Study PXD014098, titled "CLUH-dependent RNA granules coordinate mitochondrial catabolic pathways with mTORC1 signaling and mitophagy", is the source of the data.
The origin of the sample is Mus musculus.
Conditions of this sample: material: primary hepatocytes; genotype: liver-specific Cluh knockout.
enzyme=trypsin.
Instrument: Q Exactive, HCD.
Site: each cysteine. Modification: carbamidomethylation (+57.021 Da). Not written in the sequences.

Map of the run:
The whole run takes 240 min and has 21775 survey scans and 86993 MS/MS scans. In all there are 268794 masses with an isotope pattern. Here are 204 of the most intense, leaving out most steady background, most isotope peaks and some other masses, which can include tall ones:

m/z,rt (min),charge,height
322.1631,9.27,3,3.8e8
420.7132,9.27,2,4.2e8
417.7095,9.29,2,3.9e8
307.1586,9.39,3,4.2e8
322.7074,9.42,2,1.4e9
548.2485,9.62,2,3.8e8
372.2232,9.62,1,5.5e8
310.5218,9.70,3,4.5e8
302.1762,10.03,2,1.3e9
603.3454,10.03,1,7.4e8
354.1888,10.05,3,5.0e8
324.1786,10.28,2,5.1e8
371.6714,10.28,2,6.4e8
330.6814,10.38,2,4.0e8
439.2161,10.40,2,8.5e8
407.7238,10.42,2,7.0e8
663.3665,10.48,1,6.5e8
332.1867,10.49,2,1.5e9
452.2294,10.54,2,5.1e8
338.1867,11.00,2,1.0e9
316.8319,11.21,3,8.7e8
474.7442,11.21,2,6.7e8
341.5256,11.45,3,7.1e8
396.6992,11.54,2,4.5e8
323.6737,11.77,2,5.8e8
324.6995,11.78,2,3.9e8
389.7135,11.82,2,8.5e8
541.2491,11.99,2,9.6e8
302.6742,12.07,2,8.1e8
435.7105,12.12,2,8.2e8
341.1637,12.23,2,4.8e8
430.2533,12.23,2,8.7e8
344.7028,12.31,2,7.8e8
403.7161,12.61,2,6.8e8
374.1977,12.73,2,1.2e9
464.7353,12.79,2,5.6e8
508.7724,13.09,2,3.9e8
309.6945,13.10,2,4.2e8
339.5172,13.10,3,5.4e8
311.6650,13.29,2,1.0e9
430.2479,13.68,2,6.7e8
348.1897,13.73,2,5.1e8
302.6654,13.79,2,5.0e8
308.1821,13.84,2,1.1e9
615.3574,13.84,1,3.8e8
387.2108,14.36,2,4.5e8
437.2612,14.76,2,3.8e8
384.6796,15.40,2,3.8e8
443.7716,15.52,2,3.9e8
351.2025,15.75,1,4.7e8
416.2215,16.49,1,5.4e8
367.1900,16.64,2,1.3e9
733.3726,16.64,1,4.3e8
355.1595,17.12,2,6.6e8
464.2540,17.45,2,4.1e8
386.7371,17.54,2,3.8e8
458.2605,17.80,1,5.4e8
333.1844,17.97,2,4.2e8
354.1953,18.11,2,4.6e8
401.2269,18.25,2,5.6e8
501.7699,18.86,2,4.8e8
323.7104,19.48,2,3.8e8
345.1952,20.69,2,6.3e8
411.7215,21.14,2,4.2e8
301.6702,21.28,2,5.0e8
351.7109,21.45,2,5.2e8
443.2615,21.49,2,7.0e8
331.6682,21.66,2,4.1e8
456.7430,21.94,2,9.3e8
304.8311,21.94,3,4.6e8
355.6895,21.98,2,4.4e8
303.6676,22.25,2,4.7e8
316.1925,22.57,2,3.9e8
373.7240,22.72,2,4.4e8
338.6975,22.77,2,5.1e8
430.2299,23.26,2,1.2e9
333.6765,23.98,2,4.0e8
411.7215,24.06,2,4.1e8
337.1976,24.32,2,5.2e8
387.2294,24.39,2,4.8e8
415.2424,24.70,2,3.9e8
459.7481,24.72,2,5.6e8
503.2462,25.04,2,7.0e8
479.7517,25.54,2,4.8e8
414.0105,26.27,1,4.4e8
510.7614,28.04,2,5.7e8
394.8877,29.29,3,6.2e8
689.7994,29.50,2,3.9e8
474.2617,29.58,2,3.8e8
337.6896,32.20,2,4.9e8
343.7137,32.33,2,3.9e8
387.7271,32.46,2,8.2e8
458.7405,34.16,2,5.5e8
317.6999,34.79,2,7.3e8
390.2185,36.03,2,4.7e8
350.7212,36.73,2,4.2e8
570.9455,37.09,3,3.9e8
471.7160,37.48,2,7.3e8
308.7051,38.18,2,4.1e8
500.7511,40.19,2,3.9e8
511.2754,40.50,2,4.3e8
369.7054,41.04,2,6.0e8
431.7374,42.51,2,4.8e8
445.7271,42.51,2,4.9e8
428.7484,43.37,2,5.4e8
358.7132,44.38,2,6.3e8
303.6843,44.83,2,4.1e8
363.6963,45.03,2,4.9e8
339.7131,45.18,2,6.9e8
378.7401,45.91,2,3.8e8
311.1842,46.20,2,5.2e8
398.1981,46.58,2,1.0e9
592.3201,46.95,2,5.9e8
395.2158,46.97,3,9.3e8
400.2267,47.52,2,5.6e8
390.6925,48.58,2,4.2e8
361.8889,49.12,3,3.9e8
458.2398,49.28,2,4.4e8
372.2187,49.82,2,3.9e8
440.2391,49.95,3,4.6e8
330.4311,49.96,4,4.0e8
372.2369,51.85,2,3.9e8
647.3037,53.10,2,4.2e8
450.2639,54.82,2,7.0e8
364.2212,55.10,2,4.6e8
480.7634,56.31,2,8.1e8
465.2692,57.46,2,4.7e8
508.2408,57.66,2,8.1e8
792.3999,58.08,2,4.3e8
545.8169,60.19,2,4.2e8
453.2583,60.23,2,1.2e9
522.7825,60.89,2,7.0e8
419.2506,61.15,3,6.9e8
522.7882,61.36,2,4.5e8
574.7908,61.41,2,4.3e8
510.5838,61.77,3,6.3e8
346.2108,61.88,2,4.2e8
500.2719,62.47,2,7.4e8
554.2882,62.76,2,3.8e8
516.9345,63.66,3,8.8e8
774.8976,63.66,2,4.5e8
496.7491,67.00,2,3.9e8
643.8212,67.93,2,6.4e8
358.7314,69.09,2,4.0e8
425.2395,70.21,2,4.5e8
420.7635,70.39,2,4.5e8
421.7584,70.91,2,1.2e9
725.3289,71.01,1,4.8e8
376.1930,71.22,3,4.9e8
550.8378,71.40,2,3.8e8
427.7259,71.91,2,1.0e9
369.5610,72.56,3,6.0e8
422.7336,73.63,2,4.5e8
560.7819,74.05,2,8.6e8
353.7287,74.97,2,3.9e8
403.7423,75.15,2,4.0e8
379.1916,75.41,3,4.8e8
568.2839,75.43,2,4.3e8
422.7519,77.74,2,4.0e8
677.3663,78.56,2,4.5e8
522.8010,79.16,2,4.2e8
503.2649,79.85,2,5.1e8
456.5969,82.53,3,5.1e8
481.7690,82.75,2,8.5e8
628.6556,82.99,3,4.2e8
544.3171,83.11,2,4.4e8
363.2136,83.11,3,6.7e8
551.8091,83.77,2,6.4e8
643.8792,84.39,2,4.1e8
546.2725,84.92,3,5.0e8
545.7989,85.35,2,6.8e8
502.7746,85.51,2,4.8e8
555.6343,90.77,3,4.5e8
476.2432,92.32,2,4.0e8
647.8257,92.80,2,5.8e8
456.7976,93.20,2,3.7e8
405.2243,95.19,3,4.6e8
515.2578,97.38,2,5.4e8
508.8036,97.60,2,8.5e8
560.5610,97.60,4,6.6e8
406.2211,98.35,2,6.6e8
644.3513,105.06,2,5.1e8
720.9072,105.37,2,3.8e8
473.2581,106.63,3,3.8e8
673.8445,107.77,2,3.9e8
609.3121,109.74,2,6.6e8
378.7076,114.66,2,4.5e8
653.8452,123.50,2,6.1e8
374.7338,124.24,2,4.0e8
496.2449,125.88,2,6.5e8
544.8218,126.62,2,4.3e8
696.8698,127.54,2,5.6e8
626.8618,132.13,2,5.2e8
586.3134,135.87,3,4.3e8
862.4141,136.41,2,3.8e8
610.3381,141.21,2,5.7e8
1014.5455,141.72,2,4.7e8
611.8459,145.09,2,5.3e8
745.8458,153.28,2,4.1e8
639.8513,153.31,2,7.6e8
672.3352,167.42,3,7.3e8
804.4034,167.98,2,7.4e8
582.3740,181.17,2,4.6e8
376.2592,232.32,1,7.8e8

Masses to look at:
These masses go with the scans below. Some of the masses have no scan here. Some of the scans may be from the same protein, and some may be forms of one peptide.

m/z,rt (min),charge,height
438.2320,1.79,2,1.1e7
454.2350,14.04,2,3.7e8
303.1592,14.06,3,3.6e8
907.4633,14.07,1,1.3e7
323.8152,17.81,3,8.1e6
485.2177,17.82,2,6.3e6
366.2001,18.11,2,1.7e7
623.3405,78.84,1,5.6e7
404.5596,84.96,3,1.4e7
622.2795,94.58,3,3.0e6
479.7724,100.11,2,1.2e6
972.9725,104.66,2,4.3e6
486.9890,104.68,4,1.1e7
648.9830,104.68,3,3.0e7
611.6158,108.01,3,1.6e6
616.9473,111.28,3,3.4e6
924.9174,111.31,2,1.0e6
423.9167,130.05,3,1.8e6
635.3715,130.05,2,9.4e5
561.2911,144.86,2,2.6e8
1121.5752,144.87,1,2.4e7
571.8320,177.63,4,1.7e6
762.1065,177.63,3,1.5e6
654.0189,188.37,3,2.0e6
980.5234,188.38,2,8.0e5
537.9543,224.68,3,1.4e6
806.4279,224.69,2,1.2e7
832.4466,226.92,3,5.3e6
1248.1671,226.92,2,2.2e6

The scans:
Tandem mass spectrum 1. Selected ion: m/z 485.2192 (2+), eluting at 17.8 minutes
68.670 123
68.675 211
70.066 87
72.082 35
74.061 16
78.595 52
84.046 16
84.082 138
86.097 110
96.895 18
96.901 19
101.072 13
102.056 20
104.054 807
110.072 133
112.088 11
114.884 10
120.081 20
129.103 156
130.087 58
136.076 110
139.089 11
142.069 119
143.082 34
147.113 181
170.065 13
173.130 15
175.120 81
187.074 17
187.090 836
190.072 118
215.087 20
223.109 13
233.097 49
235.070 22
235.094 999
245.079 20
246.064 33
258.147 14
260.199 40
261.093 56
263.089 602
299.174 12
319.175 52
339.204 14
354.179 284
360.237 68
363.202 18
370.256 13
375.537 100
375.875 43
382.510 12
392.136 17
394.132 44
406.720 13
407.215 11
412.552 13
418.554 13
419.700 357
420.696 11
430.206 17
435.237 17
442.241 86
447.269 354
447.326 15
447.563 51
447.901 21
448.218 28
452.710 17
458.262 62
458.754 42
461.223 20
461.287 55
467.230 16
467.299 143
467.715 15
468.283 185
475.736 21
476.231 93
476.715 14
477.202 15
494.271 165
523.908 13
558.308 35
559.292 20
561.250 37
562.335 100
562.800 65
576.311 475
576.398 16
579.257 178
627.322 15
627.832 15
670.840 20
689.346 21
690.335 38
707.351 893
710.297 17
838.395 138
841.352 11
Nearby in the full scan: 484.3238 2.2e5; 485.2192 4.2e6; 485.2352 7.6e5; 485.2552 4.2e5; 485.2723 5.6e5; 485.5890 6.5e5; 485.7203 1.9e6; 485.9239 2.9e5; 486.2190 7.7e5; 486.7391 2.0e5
Sequence: MMMQ(deam)SGRK, very strong, 99%
Peak annotations: 84.082 is K-NH3 immonium, 104.054 is M immonium, 112.088 is R-NH3 immonium, 129.103 is y1-H2O, 130.087 is y1-NH3, 147.113 is y1, 233.097 is internal MQ(deam)-CO, 235.094 is a2, 245.079 is b2-H2O, 261.093 is internal MQ(deam), 263.089 is b2, 354.179 is y6++, 360.237 is y3, 394.132 is b3, 419.700 is y7++, 430.206 is internal Q(deam)SGR, 447.269 is y4, 576.311 is y5, 689.346 is y6-H2O, 707.351 is y6, 838.395 is y7

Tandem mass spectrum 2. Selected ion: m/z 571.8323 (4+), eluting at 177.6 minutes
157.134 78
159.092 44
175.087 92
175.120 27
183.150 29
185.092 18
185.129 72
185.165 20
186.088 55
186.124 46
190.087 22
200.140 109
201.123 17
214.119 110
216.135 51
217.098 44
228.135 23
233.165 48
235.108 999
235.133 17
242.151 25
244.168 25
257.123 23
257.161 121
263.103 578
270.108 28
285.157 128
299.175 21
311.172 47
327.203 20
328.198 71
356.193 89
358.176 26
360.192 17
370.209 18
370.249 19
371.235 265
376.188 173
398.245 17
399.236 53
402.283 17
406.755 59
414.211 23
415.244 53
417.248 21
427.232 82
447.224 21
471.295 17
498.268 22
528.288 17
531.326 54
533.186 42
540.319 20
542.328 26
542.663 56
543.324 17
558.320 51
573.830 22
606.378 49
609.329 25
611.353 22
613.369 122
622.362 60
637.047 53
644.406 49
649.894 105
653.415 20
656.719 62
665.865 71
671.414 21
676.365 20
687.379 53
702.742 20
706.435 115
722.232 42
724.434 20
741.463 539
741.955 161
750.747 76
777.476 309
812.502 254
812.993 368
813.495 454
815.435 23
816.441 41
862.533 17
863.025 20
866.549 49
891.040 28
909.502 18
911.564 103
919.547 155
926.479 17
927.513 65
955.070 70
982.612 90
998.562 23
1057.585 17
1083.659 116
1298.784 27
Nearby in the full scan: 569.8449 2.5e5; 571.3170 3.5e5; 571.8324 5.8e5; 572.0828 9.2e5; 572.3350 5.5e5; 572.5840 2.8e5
Sequence: DFLAGGVAAAISKTAVAPIERVK, very strong, 99%
Peak annotations: 157.134 is internal LA-CO, 185.129 is internal LA, 186.088 is internal AGG, 201.123 is internal IS, 214.119 is internal GGV, 216.135 is internal SK, 228.135 is internal GVA, 235.108 is a2, 242.151 is internal LAG, 257.161 is y4-H2O++, 263.103 is b2, 285.157 is internal AGGV, 299.175 is internal LAGG, 327.203 is internal AAAI, 358.176 is b3-H2O, 371.235 is y6++, 376.188 is b3, 398.245 is y7-NH3++, 399.236 is internal IER, 402.283 is y3, 406.755 is y7++, 447.224 is b4, 471.295 is y13+++, 531.326 is y4, 542.328 is y10++, 606.378 is y11++, 613.369 is y19+++, 637.047 is y20+++, 644.406 is y5, 649.894 is y12++, 687.379 is b15++, 706.435 is y13++, 724.434 is y6-NH3, 741.463 is y6, 741.955 is y14++, 777.476 is y15++, 812.502 is y7, 812.993 is y16++, 813.495 is y16++ isotope, 862.533 is y17++, 891.040 is y18++, 911.564 is y8, 919.547 is y19++, 955.070 is y20++, 982.612 is y9, 1083.659 is y10, 1298.784 is y12

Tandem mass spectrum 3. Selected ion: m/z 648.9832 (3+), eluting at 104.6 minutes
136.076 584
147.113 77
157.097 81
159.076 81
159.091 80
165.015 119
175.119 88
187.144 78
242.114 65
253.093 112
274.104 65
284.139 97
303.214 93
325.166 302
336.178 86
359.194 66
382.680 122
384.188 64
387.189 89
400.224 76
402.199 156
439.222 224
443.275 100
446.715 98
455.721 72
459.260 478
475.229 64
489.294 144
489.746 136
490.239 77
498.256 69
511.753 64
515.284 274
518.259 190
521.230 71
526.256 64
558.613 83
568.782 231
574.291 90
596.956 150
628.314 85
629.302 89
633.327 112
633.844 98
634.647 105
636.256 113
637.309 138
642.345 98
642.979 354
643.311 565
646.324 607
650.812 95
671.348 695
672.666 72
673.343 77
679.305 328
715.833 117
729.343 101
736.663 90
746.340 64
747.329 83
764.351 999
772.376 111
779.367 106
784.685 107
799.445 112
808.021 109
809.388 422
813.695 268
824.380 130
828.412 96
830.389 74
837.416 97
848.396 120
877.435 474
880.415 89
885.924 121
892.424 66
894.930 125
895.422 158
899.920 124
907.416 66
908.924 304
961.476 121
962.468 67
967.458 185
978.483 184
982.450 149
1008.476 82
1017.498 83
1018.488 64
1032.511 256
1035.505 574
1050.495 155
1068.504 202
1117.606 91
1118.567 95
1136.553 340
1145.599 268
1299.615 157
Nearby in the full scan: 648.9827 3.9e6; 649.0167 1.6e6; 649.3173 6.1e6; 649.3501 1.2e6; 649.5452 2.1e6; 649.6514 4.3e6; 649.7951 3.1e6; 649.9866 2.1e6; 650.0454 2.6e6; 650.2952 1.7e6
Sequence: KGTDIMYTGTLDCWRK, very strong, 99%
Peak annotations: 136.076 is Y immonium, 147.113 is y1, 159.076 is internal GT, 159.091 is W immonium, 274.104 is internal GTD, 303.214 is y2, 325.166 is y4++, 382.680 is y5++, 384.188 is b4-H2O, 387.189 is internal GTDI, 402.199 is b4, 439.222 is y6++, 446.715 is b8-H2O++, 455.721 is b8++, 475.229 is b9-H2O++, 489.294 is y3, 489.746 is y7++, 498.256 is b5-NH3, 515.284 is b5, 518.259 is y8++, 568.782 is y9++, 628.314 is b6-H2O, 629.302 is b6-NH3, 642.979 is p-H2O+++, 643.311 is p-NH3+++, 646.324 is b6, 715.833 is y11++, 746.340 is y5-H2O, 747.329 is y5-NH3, 764.351 is y5, 772.376 is y12++, 809.388 is b7, 877.435 is y6, 880.415 is y14++, 892.424 is b8-H2O, 899.920 is b15++, 908.924 is y15++, 967.458 is b9, 978.483 is y7, 1017.498 is y8-H2O, 1018.488 is y8-NH3, 1035.505 is y8, 1050.495 is b10-H2O, 1068.504 is b10, 1136.553 is y9, 1299.615 is y10

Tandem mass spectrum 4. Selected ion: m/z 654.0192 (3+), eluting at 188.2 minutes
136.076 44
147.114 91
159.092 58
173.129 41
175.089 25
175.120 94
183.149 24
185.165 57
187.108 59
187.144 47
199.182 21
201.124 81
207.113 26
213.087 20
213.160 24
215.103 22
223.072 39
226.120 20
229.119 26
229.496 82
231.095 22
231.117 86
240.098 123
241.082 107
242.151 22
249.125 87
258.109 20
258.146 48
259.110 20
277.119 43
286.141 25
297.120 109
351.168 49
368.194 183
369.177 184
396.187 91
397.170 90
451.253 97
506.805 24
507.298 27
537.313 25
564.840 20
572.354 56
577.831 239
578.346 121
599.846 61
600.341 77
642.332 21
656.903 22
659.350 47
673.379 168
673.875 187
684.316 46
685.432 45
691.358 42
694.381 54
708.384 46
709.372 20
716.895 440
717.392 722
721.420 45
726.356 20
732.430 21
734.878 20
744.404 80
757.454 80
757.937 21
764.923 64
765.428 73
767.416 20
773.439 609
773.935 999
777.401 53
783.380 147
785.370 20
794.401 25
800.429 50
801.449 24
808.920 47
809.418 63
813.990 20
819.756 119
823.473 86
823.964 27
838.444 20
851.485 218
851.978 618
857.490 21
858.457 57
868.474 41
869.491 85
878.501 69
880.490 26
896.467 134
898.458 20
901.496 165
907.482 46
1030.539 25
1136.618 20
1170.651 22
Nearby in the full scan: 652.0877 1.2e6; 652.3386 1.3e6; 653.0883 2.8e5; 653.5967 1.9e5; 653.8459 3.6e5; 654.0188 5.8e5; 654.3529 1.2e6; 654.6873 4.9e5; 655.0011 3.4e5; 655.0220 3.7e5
Sequence: EQGVLSFWRGN(deam)LANVIR, strong, 95%
Peak annotations: 159.092 is W immonium, 173.129 is internal LS-CO, 175.120 is y1, 185.165 is internal VL-CO, 201.124 is internal LS, 213.160 is internal VL, 229.119 is internal N(deam)L, 240.098 is b2-H2O, 241.082 is b2-NH3, 258.109 is b2, 286.141 is internal GN(deam)L, 297.120 is b3-H2O, 396.187 is b4-H2O, 397.170 is b4-NH3, 507.298 is y9++, 572.354 is y5, 600.341 is y10++, 673.875 is y11++, 685.432 is y6, 708.384 is y12-H2O++, 717.392 is y12++, 764.923 is y13-H2O++, 765.428 is y13-NH3++, 773.935 is y13++, 823.473 is y14++, 851.978 is y15++, 857.490 is y8, 907.482 is y16-NH3++

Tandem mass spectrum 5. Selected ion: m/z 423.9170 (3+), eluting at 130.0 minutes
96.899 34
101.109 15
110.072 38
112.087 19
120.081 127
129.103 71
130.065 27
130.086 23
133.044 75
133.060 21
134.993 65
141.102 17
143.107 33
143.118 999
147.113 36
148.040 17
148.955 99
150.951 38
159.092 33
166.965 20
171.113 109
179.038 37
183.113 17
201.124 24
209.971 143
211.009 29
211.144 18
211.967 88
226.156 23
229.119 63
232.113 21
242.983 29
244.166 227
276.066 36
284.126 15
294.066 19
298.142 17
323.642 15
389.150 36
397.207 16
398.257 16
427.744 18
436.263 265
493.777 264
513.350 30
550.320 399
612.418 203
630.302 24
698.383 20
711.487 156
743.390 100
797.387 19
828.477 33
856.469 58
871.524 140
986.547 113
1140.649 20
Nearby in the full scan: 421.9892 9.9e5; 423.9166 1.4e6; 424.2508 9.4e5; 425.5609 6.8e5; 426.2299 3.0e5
Sequence: GIIDCVVRIPK, very strong, 99%
Peak annotations: 101.109 is K immonium, 112.087 is R-NH3 immonium, 129.103 is y1-H2O, 130.086 is y1-NH3, 133.044 is C(cam) immonium, 143.118 is a2, 147.113 is y1, 171.113 is b2, 201.124 is internal ID-CO, 211.144 is internal IP, 226.156 is y2-H2O, 229.119 is internal ID, 244.166 is y2, 276.066 is internal DC, 389.150 is internal IDC, 427.744 is y7-NH3++, 436.263 is y7++, 493.777 is y8++, 513.350 is y4, 550.320 is y9++, 612.418 is y5, 711.487 is y6, 871.524 is y7, 986.547 is y8

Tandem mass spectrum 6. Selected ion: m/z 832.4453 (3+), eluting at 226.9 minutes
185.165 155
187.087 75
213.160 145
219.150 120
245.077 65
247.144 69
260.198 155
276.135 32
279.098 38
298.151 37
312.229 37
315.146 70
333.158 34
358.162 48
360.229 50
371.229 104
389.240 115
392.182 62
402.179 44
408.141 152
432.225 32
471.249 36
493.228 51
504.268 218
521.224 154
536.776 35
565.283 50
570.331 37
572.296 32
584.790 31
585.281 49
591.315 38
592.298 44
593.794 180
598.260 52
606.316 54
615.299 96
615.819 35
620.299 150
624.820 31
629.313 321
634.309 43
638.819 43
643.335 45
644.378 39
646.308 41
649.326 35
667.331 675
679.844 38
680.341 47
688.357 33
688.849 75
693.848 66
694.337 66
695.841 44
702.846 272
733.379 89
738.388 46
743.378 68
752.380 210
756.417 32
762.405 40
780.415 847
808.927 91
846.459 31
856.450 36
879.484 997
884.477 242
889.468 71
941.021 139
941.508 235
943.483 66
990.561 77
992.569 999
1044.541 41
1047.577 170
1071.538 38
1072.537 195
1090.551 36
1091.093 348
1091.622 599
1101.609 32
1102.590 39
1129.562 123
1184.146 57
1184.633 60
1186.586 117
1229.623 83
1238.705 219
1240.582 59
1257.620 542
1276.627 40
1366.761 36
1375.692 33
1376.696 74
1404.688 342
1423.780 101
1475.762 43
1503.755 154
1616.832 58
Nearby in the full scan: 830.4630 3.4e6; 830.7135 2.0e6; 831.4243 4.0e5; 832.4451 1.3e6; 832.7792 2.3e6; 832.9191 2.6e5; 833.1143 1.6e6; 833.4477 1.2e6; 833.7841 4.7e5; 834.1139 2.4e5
Sequence: GAWSNVLRGMGGAFVLVLYDEIK, very strong, 99%
Peak annotations: 185.165 is internal VL-CO, 213.160 is internal VL, 219.150 is internal FV-CO, 245.077 is internal DE, 247.144 is internal FV, 260.198 is y2, 276.135 is internal GAF, 279.098 is internal YD, 312.229 is internal VLV, 315.146 is b3, 333.158 is internal GGAF, 358.162 is internal DEI, 360.229 is internal FVL, 371.229 is y3-H2O, 389.240 is y3, 392.182 is internal LYD, 402.179 is b4, 408.141 is internal YDE, 471.249 is b9++, 504.268 is y4, 521.224 is internal LYDE, 536.776 is b10++, 565.283 is b11++, 584.790 is b12-H2O++, 585.281 is b12-NH3++, 593.794 is b12++, 598.260 is b6-NH3, 629.313 is b13++, 649.326 is y5-H2O, 667.331 is y5, 693.848 is b14-H2O++, 694.337 is b14-NH3++, 702.846 is b14++, 743.378 is b15-H2O++, 752.380 is b15++, 762.405 is y6-H2O, 780.415 is y6, 808.927 is b16++, 879.484 is y7, 884.477 is b8, 941.021 is y17++, 990.561 is y18++, 992.569 is y8, 1044.541 is a10, 1047.577 is y19++, 1072.537 is b10, 1091.093 is y20++, 1129.562 is b11, 1186.586 is b12, 1229.623 is a13, 1238.705 is y10, 1240.582 is b13-NH3, 1257.620 is b13, 1366.761 is y12, 1376.696 is a14, 1404.688 is b14, 1423.780 is y13, 1475.762 is a15, 1503.755 is b15, 1616.832 is b16

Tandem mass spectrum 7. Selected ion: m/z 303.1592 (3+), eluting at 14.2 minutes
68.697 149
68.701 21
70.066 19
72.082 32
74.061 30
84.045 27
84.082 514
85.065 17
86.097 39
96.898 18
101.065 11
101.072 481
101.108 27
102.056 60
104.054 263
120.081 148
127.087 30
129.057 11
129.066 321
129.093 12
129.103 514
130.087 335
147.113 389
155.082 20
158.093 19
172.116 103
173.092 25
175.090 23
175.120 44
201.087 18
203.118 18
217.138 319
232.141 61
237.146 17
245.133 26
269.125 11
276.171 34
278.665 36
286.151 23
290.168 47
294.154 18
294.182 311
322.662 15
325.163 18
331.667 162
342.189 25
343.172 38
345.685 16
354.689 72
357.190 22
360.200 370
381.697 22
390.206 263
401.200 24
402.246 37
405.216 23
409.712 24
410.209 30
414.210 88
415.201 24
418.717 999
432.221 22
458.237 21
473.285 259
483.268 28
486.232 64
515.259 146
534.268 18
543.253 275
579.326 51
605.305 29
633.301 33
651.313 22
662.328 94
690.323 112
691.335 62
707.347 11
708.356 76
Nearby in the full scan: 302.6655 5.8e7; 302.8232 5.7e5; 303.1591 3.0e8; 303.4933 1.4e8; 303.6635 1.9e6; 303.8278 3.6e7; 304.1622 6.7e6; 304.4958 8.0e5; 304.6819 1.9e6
Sequence: AGAEREFK, very strong, 99%
Peak annotations: 74.061 is y1++, 84.045 is E-H2O immonium, 84.082 is K-NH3 immonium, 101.072 is a2, 101.108 is K immonium, 102.056 is E immonium, 120.081 is F immonium, 129.066 is b2, 129.103 is y1-H2O, 130.087 is y1-NH3, 147.113 is y1, 173.092 is internal AE-CO, 201.087 is internal AE, 276.171 is y2-H2O, 286.151 is internal ER, 290.168 is y4++, 294.182 is y2, 345.685 is y5-H2O++, 354.689 is y5++, 357.190 is internal AER, 381.697 is y6-NH3++, 390.206 is y6++, 405.216 is y3-H2O, 409.712 is y7-H2O++, 410.209 is y7-NH3++, 414.210 is internal GAER, 418.717 is y7++, 486.232 is internal AERE, 579.326 is y4

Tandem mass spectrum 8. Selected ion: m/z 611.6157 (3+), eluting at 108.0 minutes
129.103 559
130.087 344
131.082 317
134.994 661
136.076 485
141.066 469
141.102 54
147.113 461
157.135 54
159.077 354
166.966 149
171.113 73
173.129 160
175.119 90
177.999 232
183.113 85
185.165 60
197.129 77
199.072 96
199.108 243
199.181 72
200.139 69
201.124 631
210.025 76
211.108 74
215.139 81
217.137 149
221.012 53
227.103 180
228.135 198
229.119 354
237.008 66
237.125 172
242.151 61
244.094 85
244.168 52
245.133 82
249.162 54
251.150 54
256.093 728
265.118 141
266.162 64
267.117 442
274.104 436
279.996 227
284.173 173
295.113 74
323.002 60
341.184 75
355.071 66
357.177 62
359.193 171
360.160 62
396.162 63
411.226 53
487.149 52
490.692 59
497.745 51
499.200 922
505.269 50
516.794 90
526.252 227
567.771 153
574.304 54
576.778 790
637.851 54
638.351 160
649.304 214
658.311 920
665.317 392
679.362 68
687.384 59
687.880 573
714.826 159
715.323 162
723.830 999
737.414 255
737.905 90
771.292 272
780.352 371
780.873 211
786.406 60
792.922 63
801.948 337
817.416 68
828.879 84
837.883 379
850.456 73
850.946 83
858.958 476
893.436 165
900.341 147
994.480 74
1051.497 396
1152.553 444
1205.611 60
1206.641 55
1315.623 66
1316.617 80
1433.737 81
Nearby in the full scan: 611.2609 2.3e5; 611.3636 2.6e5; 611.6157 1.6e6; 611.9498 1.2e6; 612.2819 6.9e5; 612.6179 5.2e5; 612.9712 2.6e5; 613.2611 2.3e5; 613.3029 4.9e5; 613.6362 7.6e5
Sequence: GTDIMYTGTLDCW(ox)RK, moderate, 75%; or none of these, very weak, 25%
Peak annotations: 129.103 is y1-H2O, 130.087 is y1-NH3, 131.082 is a2, 136.076 is Y immonium, 141.066 is b2-H2O, 147.113 is y1, 159.077 is b2, 197.129 is internal TL-H2O, 201.124 is internal DI-CO, 215.139 is internal TL, 217.137 is internal IM-CO, 229.119 is internal DI, 237.125 is internal YT-CO, 245.133 is internal IM, 256.093 is b3-H2O, 265.118 is internal YT, 267.117 is internal MY-CO, 274.104 is b3, 295.113 is internal MY, 360.160 is internal DIM, 396.162 is internal MYT, 497.745 is y7++, 526.252 is y8++, 567.771 is y9-H2O++, 576.778 is y9++, 649.304 is y10-H2O++, 658.311 is y10++, 665.317 is y4, 714.826 is y11-H2O++, 715.323 is y11-NH3++, 723.830 is y11++, 780.352 is y5, 828.879 is y13-H2O++, 837.883 is y13++, 893.436 is y6, 994.480 is y7, 1051.497 is y8, 1152.553 is y9, 1315.623 is y10, 1316.617 is y10 isotope

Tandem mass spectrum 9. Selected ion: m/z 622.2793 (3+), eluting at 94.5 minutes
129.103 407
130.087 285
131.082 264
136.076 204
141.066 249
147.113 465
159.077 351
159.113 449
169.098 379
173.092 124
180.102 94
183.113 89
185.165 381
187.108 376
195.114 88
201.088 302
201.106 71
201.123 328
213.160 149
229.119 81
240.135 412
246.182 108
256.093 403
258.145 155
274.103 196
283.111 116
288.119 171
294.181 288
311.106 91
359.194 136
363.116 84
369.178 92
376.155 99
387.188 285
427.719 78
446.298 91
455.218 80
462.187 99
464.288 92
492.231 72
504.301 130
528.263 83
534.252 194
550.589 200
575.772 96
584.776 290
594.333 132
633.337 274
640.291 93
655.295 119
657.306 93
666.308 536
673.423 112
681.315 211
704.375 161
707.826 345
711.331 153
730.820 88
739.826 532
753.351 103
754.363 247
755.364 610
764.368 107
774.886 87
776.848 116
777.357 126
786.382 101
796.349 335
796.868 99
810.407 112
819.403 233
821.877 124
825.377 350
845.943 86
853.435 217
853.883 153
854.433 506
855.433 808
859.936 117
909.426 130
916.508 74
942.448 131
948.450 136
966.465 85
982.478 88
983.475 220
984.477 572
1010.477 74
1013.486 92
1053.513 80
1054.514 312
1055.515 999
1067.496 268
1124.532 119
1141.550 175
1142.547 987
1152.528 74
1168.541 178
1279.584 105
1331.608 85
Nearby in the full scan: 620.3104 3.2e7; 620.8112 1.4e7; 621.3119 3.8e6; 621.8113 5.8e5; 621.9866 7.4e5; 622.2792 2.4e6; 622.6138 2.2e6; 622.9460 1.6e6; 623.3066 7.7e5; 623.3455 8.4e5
Sequence: GTDIM(ox)YTGTLDCW(diox)RK, strong, 90%
Peak annotations: 129.103 is y1-H2O, 130.087 is y1-NH3, 131.082 is a2, 136.076 is Y immonium, 141.066 is b2-H2O, 147.113 is y1, 159.077 is b2, 256.093 is b3-H2O, 274.103 is b3, 359.194 is a4, 369.178 is b4-H2O, 376.155 is internal DIM(ox), 387.188 is b4, 455.218 is y6++, 534.252 is y8++, 575.772 is y9-H2O++, 584.776 is y9++, 657.306 is y10-H2O++, 666.308 is y10++, 681.315 is y4, 707.826 is y11-CH4SO++, 730.820 is y11-H2O++, 739.826 is y11++, 796.349 is y5, 821.877 is y13-CH4SO++, 853.883 is y13++, 909.426 is y6, 1010.477 is y7, 1067.496 is y8, 1168.541 is y9, 1331.608 is y10

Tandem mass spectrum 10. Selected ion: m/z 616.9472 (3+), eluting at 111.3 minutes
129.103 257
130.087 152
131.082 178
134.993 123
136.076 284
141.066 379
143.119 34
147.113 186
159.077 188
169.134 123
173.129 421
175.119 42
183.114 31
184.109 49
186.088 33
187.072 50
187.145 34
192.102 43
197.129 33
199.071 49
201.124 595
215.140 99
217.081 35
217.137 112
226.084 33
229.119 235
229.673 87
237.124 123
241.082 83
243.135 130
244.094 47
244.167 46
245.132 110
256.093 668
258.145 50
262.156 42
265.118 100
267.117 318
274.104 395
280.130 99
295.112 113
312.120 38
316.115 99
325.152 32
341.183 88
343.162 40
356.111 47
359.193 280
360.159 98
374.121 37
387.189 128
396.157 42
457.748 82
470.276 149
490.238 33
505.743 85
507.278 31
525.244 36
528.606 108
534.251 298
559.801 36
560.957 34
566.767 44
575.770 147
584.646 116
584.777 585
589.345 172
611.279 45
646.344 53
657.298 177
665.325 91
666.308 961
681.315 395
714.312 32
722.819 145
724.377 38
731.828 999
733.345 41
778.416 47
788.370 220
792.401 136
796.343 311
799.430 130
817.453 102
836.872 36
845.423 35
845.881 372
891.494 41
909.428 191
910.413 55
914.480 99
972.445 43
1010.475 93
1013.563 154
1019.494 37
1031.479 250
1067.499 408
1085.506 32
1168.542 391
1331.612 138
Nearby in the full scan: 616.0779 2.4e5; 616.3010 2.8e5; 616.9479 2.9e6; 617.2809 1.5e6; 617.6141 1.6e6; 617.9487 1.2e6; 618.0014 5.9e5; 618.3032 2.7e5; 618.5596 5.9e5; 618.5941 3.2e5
Compared with scan 9, the neutral mass is about 16.00 Da lighter. The peaks in common include scan 9's y5, y6, y7, y8, y8++, y9++, y10 and y10++. Shifted by that mass, divided by the ion's charge: that scan's y11++ to 731.828, y13++ to 845.881.
Sequence: GTDIMYTGTLDCW(diox)RK, strong, 90%
Peak annotations: 129.103 is y1-H2O, 130.087 is y1-NH3, 131.082 is a2, 136.076 is Y immonium, 141.066 is b2-H2O, 147.113 is y1, 159.077 is b2, 187.145 is internal TL-CO, 197.129 is internal TL-H2O, 199.071 is internal TD-H2O, 201.124 is internal DI-CO, 215.140 is internal TL, 217.081 is internal TD, 217.137 is internal IM-CO, 229.119 is internal DI, 237.124 is internal YT-CO, 245.132 is internal IM, 256.093 is b3-H2O, 265.118 is internal YT, 267.117 is internal MY-CO, 274.104 is b3, 295.112 is internal MY, 359.193 is a4, 360.159 is internal DIM, 387.189 is b4, 396.157 is internal MYT, 505.743 is y7++, 525.244 is y8-H2O++, 534.251 is y8++, 575.770 is y9-H2O++, 584.777 is y9++, 611.279 is p-NH3+++, 657.298 is y10-H2O++, 666.308 is y10++, 681.315 is y4, 722.819 is y11-H2O++, 731.828 is y11++, 788.370 is y12++, 796.343 is y5, 836.872 is y13-H2O++, 845.881 is y13++, 909.428 is y6, 1010.475 is y7, 1067.499 is y8, 1331.612 is y10

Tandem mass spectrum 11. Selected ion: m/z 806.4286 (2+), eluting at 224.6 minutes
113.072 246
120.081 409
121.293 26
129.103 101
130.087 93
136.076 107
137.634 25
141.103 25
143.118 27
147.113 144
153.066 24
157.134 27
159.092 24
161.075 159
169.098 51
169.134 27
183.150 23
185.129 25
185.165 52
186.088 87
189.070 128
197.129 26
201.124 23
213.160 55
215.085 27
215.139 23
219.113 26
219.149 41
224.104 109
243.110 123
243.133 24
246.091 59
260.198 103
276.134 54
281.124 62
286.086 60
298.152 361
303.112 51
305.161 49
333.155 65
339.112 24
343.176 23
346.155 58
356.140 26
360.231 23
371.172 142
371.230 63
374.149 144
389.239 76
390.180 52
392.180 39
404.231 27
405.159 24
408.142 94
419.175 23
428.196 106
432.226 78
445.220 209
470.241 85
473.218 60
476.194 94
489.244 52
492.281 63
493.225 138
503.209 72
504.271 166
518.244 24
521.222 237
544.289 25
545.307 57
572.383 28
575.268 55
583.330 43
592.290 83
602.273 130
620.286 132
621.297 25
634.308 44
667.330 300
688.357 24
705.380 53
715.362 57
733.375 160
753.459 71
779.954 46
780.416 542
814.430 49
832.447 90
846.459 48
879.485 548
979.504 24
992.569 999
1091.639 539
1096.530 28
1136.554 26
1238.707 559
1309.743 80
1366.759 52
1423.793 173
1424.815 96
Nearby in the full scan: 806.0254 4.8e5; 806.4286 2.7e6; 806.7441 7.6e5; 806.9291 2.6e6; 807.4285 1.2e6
Relative to scan 6, the neutral mass is about 883.47 Da lighter. The peaks in common include that scan's y4, y5, y6, y7, y8, y10, y12 and y13. Shifted by that mass: that scan's b10 to 189.070 (b2 here), b11 to 246.091 (b3 here), b12 to 303.112 (b4 here), b13 to 374.149 (b5 here), b14 to 521.222 (b6 here).
Sequence: GMGGAFVLVLYDEIK, very strong, 99%
Peak annotations: 120.081 is F immonium, 129.103 is y1-H2O, 130.087 is y1-NH3, 136.076 is Y immonium, 147.113 is y1, 161.075 is a2, 185.165 is internal VL-CO, 186.088 is internal GGA, 189.070 is b2, 213.160 is internal VL, 215.139 is internal EI-CO, 219.113 is internal AF, 243.133 is internal EI, 246.091 is b3, 260.198 is y2, 276.134 is internal GAF, 303.112 is b4, 333.155 is internal GGAF, 346.155 is a5, 356.140 is b5-H2O, 360.231 is internal FVL, 371.230 is y3-H2O, 374.149 is b5, 389.239 is y3, 392.180 is internal LYD, 408.142 is internal YDE, 493.225 is a6, 503.209 is b6-H2O, 504.271 is y4, 521.222 is b6, 592.290 is a7, 602.273 is b7-H2O, 620.286 is b7, 667.330 is y5, 705.380 is a8, 715.362 is b8-H2O, 733.375 is b8, 780.416 is y6, 814.430 is b9-H2O, 832.447 is b9, 879.485 is y7, 992.569 is y8, 1091.639 is y9, 1238.707 is y10, 1309.743 is y11, 1366.759 is y12, 1423.793 is y13

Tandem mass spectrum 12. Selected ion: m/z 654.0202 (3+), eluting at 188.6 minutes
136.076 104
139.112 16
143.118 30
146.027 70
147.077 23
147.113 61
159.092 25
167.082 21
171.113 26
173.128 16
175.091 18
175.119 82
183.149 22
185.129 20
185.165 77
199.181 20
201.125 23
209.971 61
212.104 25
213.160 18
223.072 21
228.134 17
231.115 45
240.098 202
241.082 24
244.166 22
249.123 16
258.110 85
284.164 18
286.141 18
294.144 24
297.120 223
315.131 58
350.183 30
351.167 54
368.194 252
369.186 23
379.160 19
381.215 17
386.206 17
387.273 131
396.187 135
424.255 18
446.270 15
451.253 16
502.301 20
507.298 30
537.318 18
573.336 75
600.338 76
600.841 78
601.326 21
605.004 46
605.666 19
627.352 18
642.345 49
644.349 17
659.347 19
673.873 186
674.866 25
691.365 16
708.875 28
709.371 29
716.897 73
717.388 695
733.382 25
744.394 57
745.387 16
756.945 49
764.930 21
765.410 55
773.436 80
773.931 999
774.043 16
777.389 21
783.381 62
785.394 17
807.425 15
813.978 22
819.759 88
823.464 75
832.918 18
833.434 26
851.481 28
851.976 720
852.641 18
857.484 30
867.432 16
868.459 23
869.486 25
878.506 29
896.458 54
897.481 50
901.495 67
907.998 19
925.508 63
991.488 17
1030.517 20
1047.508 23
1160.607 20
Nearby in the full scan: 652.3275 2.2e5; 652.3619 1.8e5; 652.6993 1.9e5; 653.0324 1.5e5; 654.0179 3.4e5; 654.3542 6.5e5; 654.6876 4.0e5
The same precursor as scan 4 and at about the same time. A modification may sit on another residue here, which would move the fragments between the two sites. Recurring here: that scan's y8, y9++, y10++, y11++, y12++, y13++, y14++ and y15++.
Sequence: EQGVLSFWRGNLAN(deam)VIR, very strong, 99%
Peak annotations: 159.092 is W immonium, 173.128 is internal LS-CO, 175.119 is y1, 185.129 is internal LA, 185.165 is internal VL-CO, 201.125 is internal LS, 213.160 is internal VL, 228.134 is internal NL, 240.098 is b2-H2O, 241.082 is b2-NH3, 258.110 is b2, 286.141 is internal AN(deam)V, 297.120 is b3-H2O, 315.131 is b3, 387.273 is y3, 396.187 is b4-H2O, 502.301 is y4, 507.298 is y9++, 573.336 is y5, 600.338 is y10++, 600.841 is y10++ isotope, 673.873 is y11++, 708.875 is y12-NH3++, 709.371 is y12-NH3++ isotope, 717.388 is y12++, 764.930 is y13-H2O++, 765.410 is y13-NH3++, 773.931 is y13++, 823.464 is y14++, 851.976 is y15++, 857.484 is y8

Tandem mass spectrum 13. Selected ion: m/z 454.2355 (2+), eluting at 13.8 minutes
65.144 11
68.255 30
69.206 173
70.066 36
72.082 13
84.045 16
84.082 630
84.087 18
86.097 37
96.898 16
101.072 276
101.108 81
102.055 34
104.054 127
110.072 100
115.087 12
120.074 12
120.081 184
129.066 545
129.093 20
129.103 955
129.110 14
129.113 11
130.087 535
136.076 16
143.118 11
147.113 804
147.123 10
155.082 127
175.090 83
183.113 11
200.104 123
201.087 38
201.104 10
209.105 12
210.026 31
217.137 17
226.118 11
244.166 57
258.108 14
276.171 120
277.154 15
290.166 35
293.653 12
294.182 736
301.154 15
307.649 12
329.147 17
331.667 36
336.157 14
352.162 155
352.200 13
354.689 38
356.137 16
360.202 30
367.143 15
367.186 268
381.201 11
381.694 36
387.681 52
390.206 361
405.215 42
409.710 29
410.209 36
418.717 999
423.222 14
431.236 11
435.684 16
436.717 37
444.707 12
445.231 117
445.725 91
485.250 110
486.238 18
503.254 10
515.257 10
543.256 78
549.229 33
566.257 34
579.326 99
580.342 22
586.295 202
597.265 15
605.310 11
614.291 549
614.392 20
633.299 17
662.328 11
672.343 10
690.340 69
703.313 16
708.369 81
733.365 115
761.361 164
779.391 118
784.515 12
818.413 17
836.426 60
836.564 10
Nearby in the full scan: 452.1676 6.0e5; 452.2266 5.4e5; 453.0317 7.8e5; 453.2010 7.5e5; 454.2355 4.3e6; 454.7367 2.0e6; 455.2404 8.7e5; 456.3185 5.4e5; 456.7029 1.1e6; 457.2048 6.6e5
The same neutral mass as scan 7, at another charge and at about the same time. Shared peaks include scan 7's b2, y1, y2, y4, y4++, y5++, y6++ and y7++.
Sequence: AGAEREFK, very strong, 99%
Peak annotations: 84.045 is E-H2O immonium, 84.082 is K-NH3 immonium, 101.072 is a2, 101.108 is K immonium, 102.055 is E immonium, 120.081 is F immonium, 129.066 is b2, 129.103 is y1-H2O, 129.113 is R immonium, 130.087 is y1-NH3, 147.113 is y1, 200.104 is b3, 201.087 is internal AE, 258.108 is internal GAE, 276.171 is y2-H2O, 277.154 is y2-NH3, 290.166 is y4++, 294.182 is y2, 301.154 is a4, 307.649 is b6++, 329.147 is b4, 354.689 is y5++, 381.201 is y6-H2O++, 381.694 is y6-NH3++, 390.206 is y6++, 405.215 is y3-H2O, 409.710 is y7-H2O++, 418.717 is y7++, 423.222 is y3, 445.231 is p-H2O++, 445.725 is p-NH3++, 485.250 is b5, 579.326 is y4, 586.295 is a6, 597.265 is b6-NH3, 614.291 is b6, 708.369 is y5, 733.365 is a7, 761.361 is b7, 818.413 is y7-H2O, 836.426 is y7

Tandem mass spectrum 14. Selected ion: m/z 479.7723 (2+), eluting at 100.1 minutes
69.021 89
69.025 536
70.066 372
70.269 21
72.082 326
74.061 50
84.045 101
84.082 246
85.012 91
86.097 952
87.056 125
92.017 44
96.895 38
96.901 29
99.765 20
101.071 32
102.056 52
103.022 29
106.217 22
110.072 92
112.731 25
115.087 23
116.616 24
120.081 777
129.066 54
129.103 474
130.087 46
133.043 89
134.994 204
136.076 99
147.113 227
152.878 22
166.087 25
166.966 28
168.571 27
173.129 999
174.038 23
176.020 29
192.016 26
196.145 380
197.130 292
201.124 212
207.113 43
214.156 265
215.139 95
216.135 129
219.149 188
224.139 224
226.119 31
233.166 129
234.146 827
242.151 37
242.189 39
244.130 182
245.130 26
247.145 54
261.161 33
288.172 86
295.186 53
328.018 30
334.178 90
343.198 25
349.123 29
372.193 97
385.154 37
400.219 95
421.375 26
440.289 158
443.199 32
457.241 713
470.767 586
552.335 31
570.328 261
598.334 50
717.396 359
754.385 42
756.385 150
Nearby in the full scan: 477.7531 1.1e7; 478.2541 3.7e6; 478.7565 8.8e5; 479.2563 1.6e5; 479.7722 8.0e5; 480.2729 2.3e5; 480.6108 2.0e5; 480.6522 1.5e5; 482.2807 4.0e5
Sequence: QIFLGGVD(-h2o)K, strong, 90%
Peak annotations: 72.082 is V immonium, 84.045 is Q-NH3 immonium, 84.082 is K-NH3 immonium, 86.097 is L/I immonium, 101.071 is a1, 120.081 is F immonium, 129.103 is y1-H2O, 130.087 is y1-NH3, 147.113 is y1, 214.156 is a2, 224.139 is b2-H2O, 226.119 is y2-H2O, 233.166 is internal IF-CO, 242.151 is b2, 244.130 is y2, 261.161 is internal IF, 343.198 is y3, 372.193 is b3-NH3, 400.219 is y4, 457.241 is y5, 470.767 is p-H2O++, 570.328 is y6, 598.334 is b6-H2O, 717.396 is y7

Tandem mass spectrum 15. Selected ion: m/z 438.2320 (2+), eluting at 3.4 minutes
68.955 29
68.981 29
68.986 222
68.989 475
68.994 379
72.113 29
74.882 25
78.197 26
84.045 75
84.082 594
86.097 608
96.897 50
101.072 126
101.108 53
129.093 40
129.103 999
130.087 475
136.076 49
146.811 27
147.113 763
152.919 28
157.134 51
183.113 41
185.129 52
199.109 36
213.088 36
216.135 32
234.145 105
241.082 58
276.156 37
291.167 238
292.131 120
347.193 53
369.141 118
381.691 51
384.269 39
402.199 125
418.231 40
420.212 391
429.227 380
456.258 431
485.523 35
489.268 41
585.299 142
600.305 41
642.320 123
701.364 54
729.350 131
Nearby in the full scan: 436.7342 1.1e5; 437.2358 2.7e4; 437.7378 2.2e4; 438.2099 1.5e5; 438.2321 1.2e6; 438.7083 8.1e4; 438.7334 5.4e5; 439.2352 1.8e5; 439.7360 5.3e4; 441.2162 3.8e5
Sequence: IARDEGSK, very strong, 99%
Peak annotations: 84.045 is E-H2O immonium, 84.082 is K-NH3 immonium, 86.097 is L/I immonium, 101.108 is K immonium, 129.103 is y1-H2O, 130.087 is y1-NH3, 147.113 is y1, 157.134 is a2, 185.129 is b2, 216.135 is y2-H2O, 234.145 is y2, 291.167 is y3, 381.691 is y7++, 402.199 is y4-H2O, 420.212 is y4, 429.227 is p-H2O++, 456.258 is b4, 585.299 is b5, 642.320 is b6, 701.364 is a7, 729.350 is b7

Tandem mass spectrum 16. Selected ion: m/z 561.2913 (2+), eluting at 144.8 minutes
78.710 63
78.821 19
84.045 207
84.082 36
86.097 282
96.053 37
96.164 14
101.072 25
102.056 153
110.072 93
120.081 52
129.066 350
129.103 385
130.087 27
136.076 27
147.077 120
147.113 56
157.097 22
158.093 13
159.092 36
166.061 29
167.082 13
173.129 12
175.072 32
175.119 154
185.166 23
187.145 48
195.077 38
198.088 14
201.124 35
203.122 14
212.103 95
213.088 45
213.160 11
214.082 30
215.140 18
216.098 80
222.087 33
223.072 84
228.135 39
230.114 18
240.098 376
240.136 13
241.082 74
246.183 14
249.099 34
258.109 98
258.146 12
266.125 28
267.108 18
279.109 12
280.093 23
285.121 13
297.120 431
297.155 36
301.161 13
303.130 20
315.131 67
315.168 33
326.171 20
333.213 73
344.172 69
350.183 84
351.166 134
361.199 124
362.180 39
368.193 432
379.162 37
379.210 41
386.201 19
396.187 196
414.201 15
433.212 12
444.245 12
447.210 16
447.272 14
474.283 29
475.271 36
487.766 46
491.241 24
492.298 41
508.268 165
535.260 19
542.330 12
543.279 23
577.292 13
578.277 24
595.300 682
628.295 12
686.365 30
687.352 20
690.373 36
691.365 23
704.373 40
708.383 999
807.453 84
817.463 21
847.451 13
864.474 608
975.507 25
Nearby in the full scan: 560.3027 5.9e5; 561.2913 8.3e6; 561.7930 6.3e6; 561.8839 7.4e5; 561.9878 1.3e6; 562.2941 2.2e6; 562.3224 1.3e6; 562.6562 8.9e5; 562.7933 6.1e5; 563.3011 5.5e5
Against scan 12, the neutral mass is about 838.47 Da lighter. Shared peaks include scan 12's b2, b3 and y1.
Sequence: EQGVLSFWR, very strong, 99%
Peak annotations: 84.045 is E-H2O immonium, 86.097 is L/I immonium, 101.072 is Q immonium, 102.056 is a1, 120.081 is F immonium, 129.103 is internal GV-CO, 157.097 is internal GV, 158.093 is y1-NH3, 159.092 is W immonium, 173.129 is internal LS-CO, 175.119 is y1, 185.166 is internal VL-CO, 201.124 is internal LS, 213.160 is internal VL, 230.114 is a2, 240.098 is b2-H2O, 241.082 is b2-NH3, 258.109 is b2, 297.120 is b3-H2O, 315.131 is b3, 344.172 is y2-NH3, 361.199 is y2, 386.201 is a4, 396.187 is b4-H2O, 414.201 is b4, 487.766 is y8-H2O++, 491.241 is y3-NH3, 508.268 is y3, 577.292 is y4-H2O, 578.277 is y4-NH3, 595.300 is y4, 690.373 is y5-H2O, 708.383 is y5, 807.453 is y6, 847.451 is y7-NH3, 864.474 is y7, 975.507 is y8-NH3

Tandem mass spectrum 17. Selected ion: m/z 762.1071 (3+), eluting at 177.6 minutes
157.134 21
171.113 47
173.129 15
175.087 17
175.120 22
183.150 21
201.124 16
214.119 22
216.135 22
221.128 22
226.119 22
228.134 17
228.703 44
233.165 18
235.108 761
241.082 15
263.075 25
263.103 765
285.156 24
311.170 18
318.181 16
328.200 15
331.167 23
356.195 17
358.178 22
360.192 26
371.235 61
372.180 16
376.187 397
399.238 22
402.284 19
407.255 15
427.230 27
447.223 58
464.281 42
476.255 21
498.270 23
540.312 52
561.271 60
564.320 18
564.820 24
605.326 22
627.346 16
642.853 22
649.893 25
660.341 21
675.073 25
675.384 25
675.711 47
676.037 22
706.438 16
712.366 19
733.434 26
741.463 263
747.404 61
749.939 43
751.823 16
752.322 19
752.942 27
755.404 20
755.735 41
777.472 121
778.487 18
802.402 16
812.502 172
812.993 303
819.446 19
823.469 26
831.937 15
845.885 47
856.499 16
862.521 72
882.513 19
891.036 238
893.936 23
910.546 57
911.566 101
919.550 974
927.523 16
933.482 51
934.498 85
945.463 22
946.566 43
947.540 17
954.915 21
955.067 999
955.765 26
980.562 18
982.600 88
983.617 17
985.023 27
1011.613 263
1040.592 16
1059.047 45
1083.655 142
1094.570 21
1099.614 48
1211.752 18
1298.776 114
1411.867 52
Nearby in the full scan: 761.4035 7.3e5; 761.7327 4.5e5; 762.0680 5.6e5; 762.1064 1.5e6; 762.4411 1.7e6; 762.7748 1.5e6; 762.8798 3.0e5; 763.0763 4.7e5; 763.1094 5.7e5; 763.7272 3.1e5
The same neutral mass as scan 2, in a different charge state and at about the same time. The peaks in common include scan 2's y12++, y13++, y15++, y16++, y17++, y18++, y19++ and y20++.
Sequence: DFLAGGVAAAISKTAVAPIERVK, very strong, 99%
Peak annotations: 171.113 is internal VA, 173.129 is internal IS-CO, 201.124 is internal IS, 214.119 is internal GGV, 216.135 is internal SK, 228.134 is internal GVA, 235.108 is a2, 263.103 is b2, 285.156 is internal AGGV, 358.178 is b3-H2O, 371.235 is y6++, 376.187 is b3, 399.238 is internal IER, 402.284 is y3, 447.223 is b4, 561.271 is b6, 642.853 is b14-H2O++, 649.893 is y12++, 660.341 is b7, 706.438 is y13++, 733.434 is y14-NH3++, 741.463 is y6, 777.472 is y15++, 802.402 is b9, 812.502 is y7, 812.993 is y16++, 862.521 is y17++, 882.513 is y18-NH3++, 891.036 is y18++, 910.546 is y19-H2O++, 911.566 is y8, 919.550 is y19++, 946.566 is y20-NH3++, 955.067 is y20++, 982.600 is y9, 1011.613 is y21++, 1083.655 is y10, 1211.752 is y11, 1298.776 is y12, 1411.867 is y13

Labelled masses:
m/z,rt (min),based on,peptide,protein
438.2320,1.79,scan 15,IARDEGSK,Slc25a5
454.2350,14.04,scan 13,AGAEREFK,Slc25a5
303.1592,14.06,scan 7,AGAEREFK,Slc25a5
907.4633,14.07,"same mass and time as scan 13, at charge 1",AGAEREFK,Slc25a5
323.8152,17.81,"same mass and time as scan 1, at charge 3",MMMQ(deam)SGRK,Slc25a5 (or a close relative)
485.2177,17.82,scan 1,MMMQ(deam)SGRK,Slc25a5 (or a close relative)
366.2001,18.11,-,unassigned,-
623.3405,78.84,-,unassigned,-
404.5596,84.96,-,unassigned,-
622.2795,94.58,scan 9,GTDIM(ox)YTGTLDCW(diox)RK,Slc25a5
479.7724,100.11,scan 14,QIFLGGVD(-h2o)K,Slc25a5
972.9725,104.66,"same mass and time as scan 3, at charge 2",KGTDIMYTGTLDCWRK,Slc25a5
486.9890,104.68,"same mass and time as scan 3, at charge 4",KGTDIMYTGTLDCWRK,Slc25a5
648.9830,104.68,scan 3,KGTDIMYTGTLDCWRK,Slc25a5
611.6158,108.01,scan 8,GTDIMYTGTLDCW(ox)RK (uncertain),"Slc25a5, if the peptide is right"
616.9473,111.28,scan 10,GTDIMYTGTLDCW(diox)RK,Slc25a5
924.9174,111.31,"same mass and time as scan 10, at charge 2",GTDIMYTGTLDCW(diox)RK,Slc25a5
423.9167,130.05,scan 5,GIIDCVVRIPK,Slc25a5 (or a close relative)
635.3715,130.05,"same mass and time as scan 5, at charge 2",GIIDCVVRIPK,Slc25a5 (or a close relative)
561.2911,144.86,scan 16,EQGVLSFWR,Slc25a5
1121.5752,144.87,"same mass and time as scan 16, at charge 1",EQGVLSFWR,Slc25a5
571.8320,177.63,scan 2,DFLAGGVAAAISKTAVAPIERVK,Slc25a5
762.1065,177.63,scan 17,DFLAGGVAAAISKTAVAPIERVK,Slc25a5
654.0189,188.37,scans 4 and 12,EQGVLSFWRGNLAN(deam)VIR,Slc25a5
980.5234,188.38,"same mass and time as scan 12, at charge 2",EQGVLSFWRGNLAN(deam)VIR,Slc25a5
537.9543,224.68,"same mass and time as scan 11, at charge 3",GMGGAFVLVLYDEIK,Slc25a5 (or a close relative)
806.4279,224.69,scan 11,GMGGAFVLVLYDEIK,Slc25a5 (or a close relative)
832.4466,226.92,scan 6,GAWSNVLRGMGGAFVLVLYDEIK,Slc25a5 (or a close relative)
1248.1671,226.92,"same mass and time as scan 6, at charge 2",GAWSNVLRGMGGAFVLVLYDEIK,Slc25a5 (or a close relative)

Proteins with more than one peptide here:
- Scans 1, 2, 3, 4, 5, 6, 7, 9, 10, 11, 12, 13, 14, 15, 16 and 17: 12 peptides of ADP/ATP translocase 2 (Slc25a5, P51881). These scans cover residues 11-33, 53-80, 97-105, 148-155, 238-268 and 273-295 of its 298 residues. 4 of the peptides could also come from a close relative. Scan 8 may belong here too.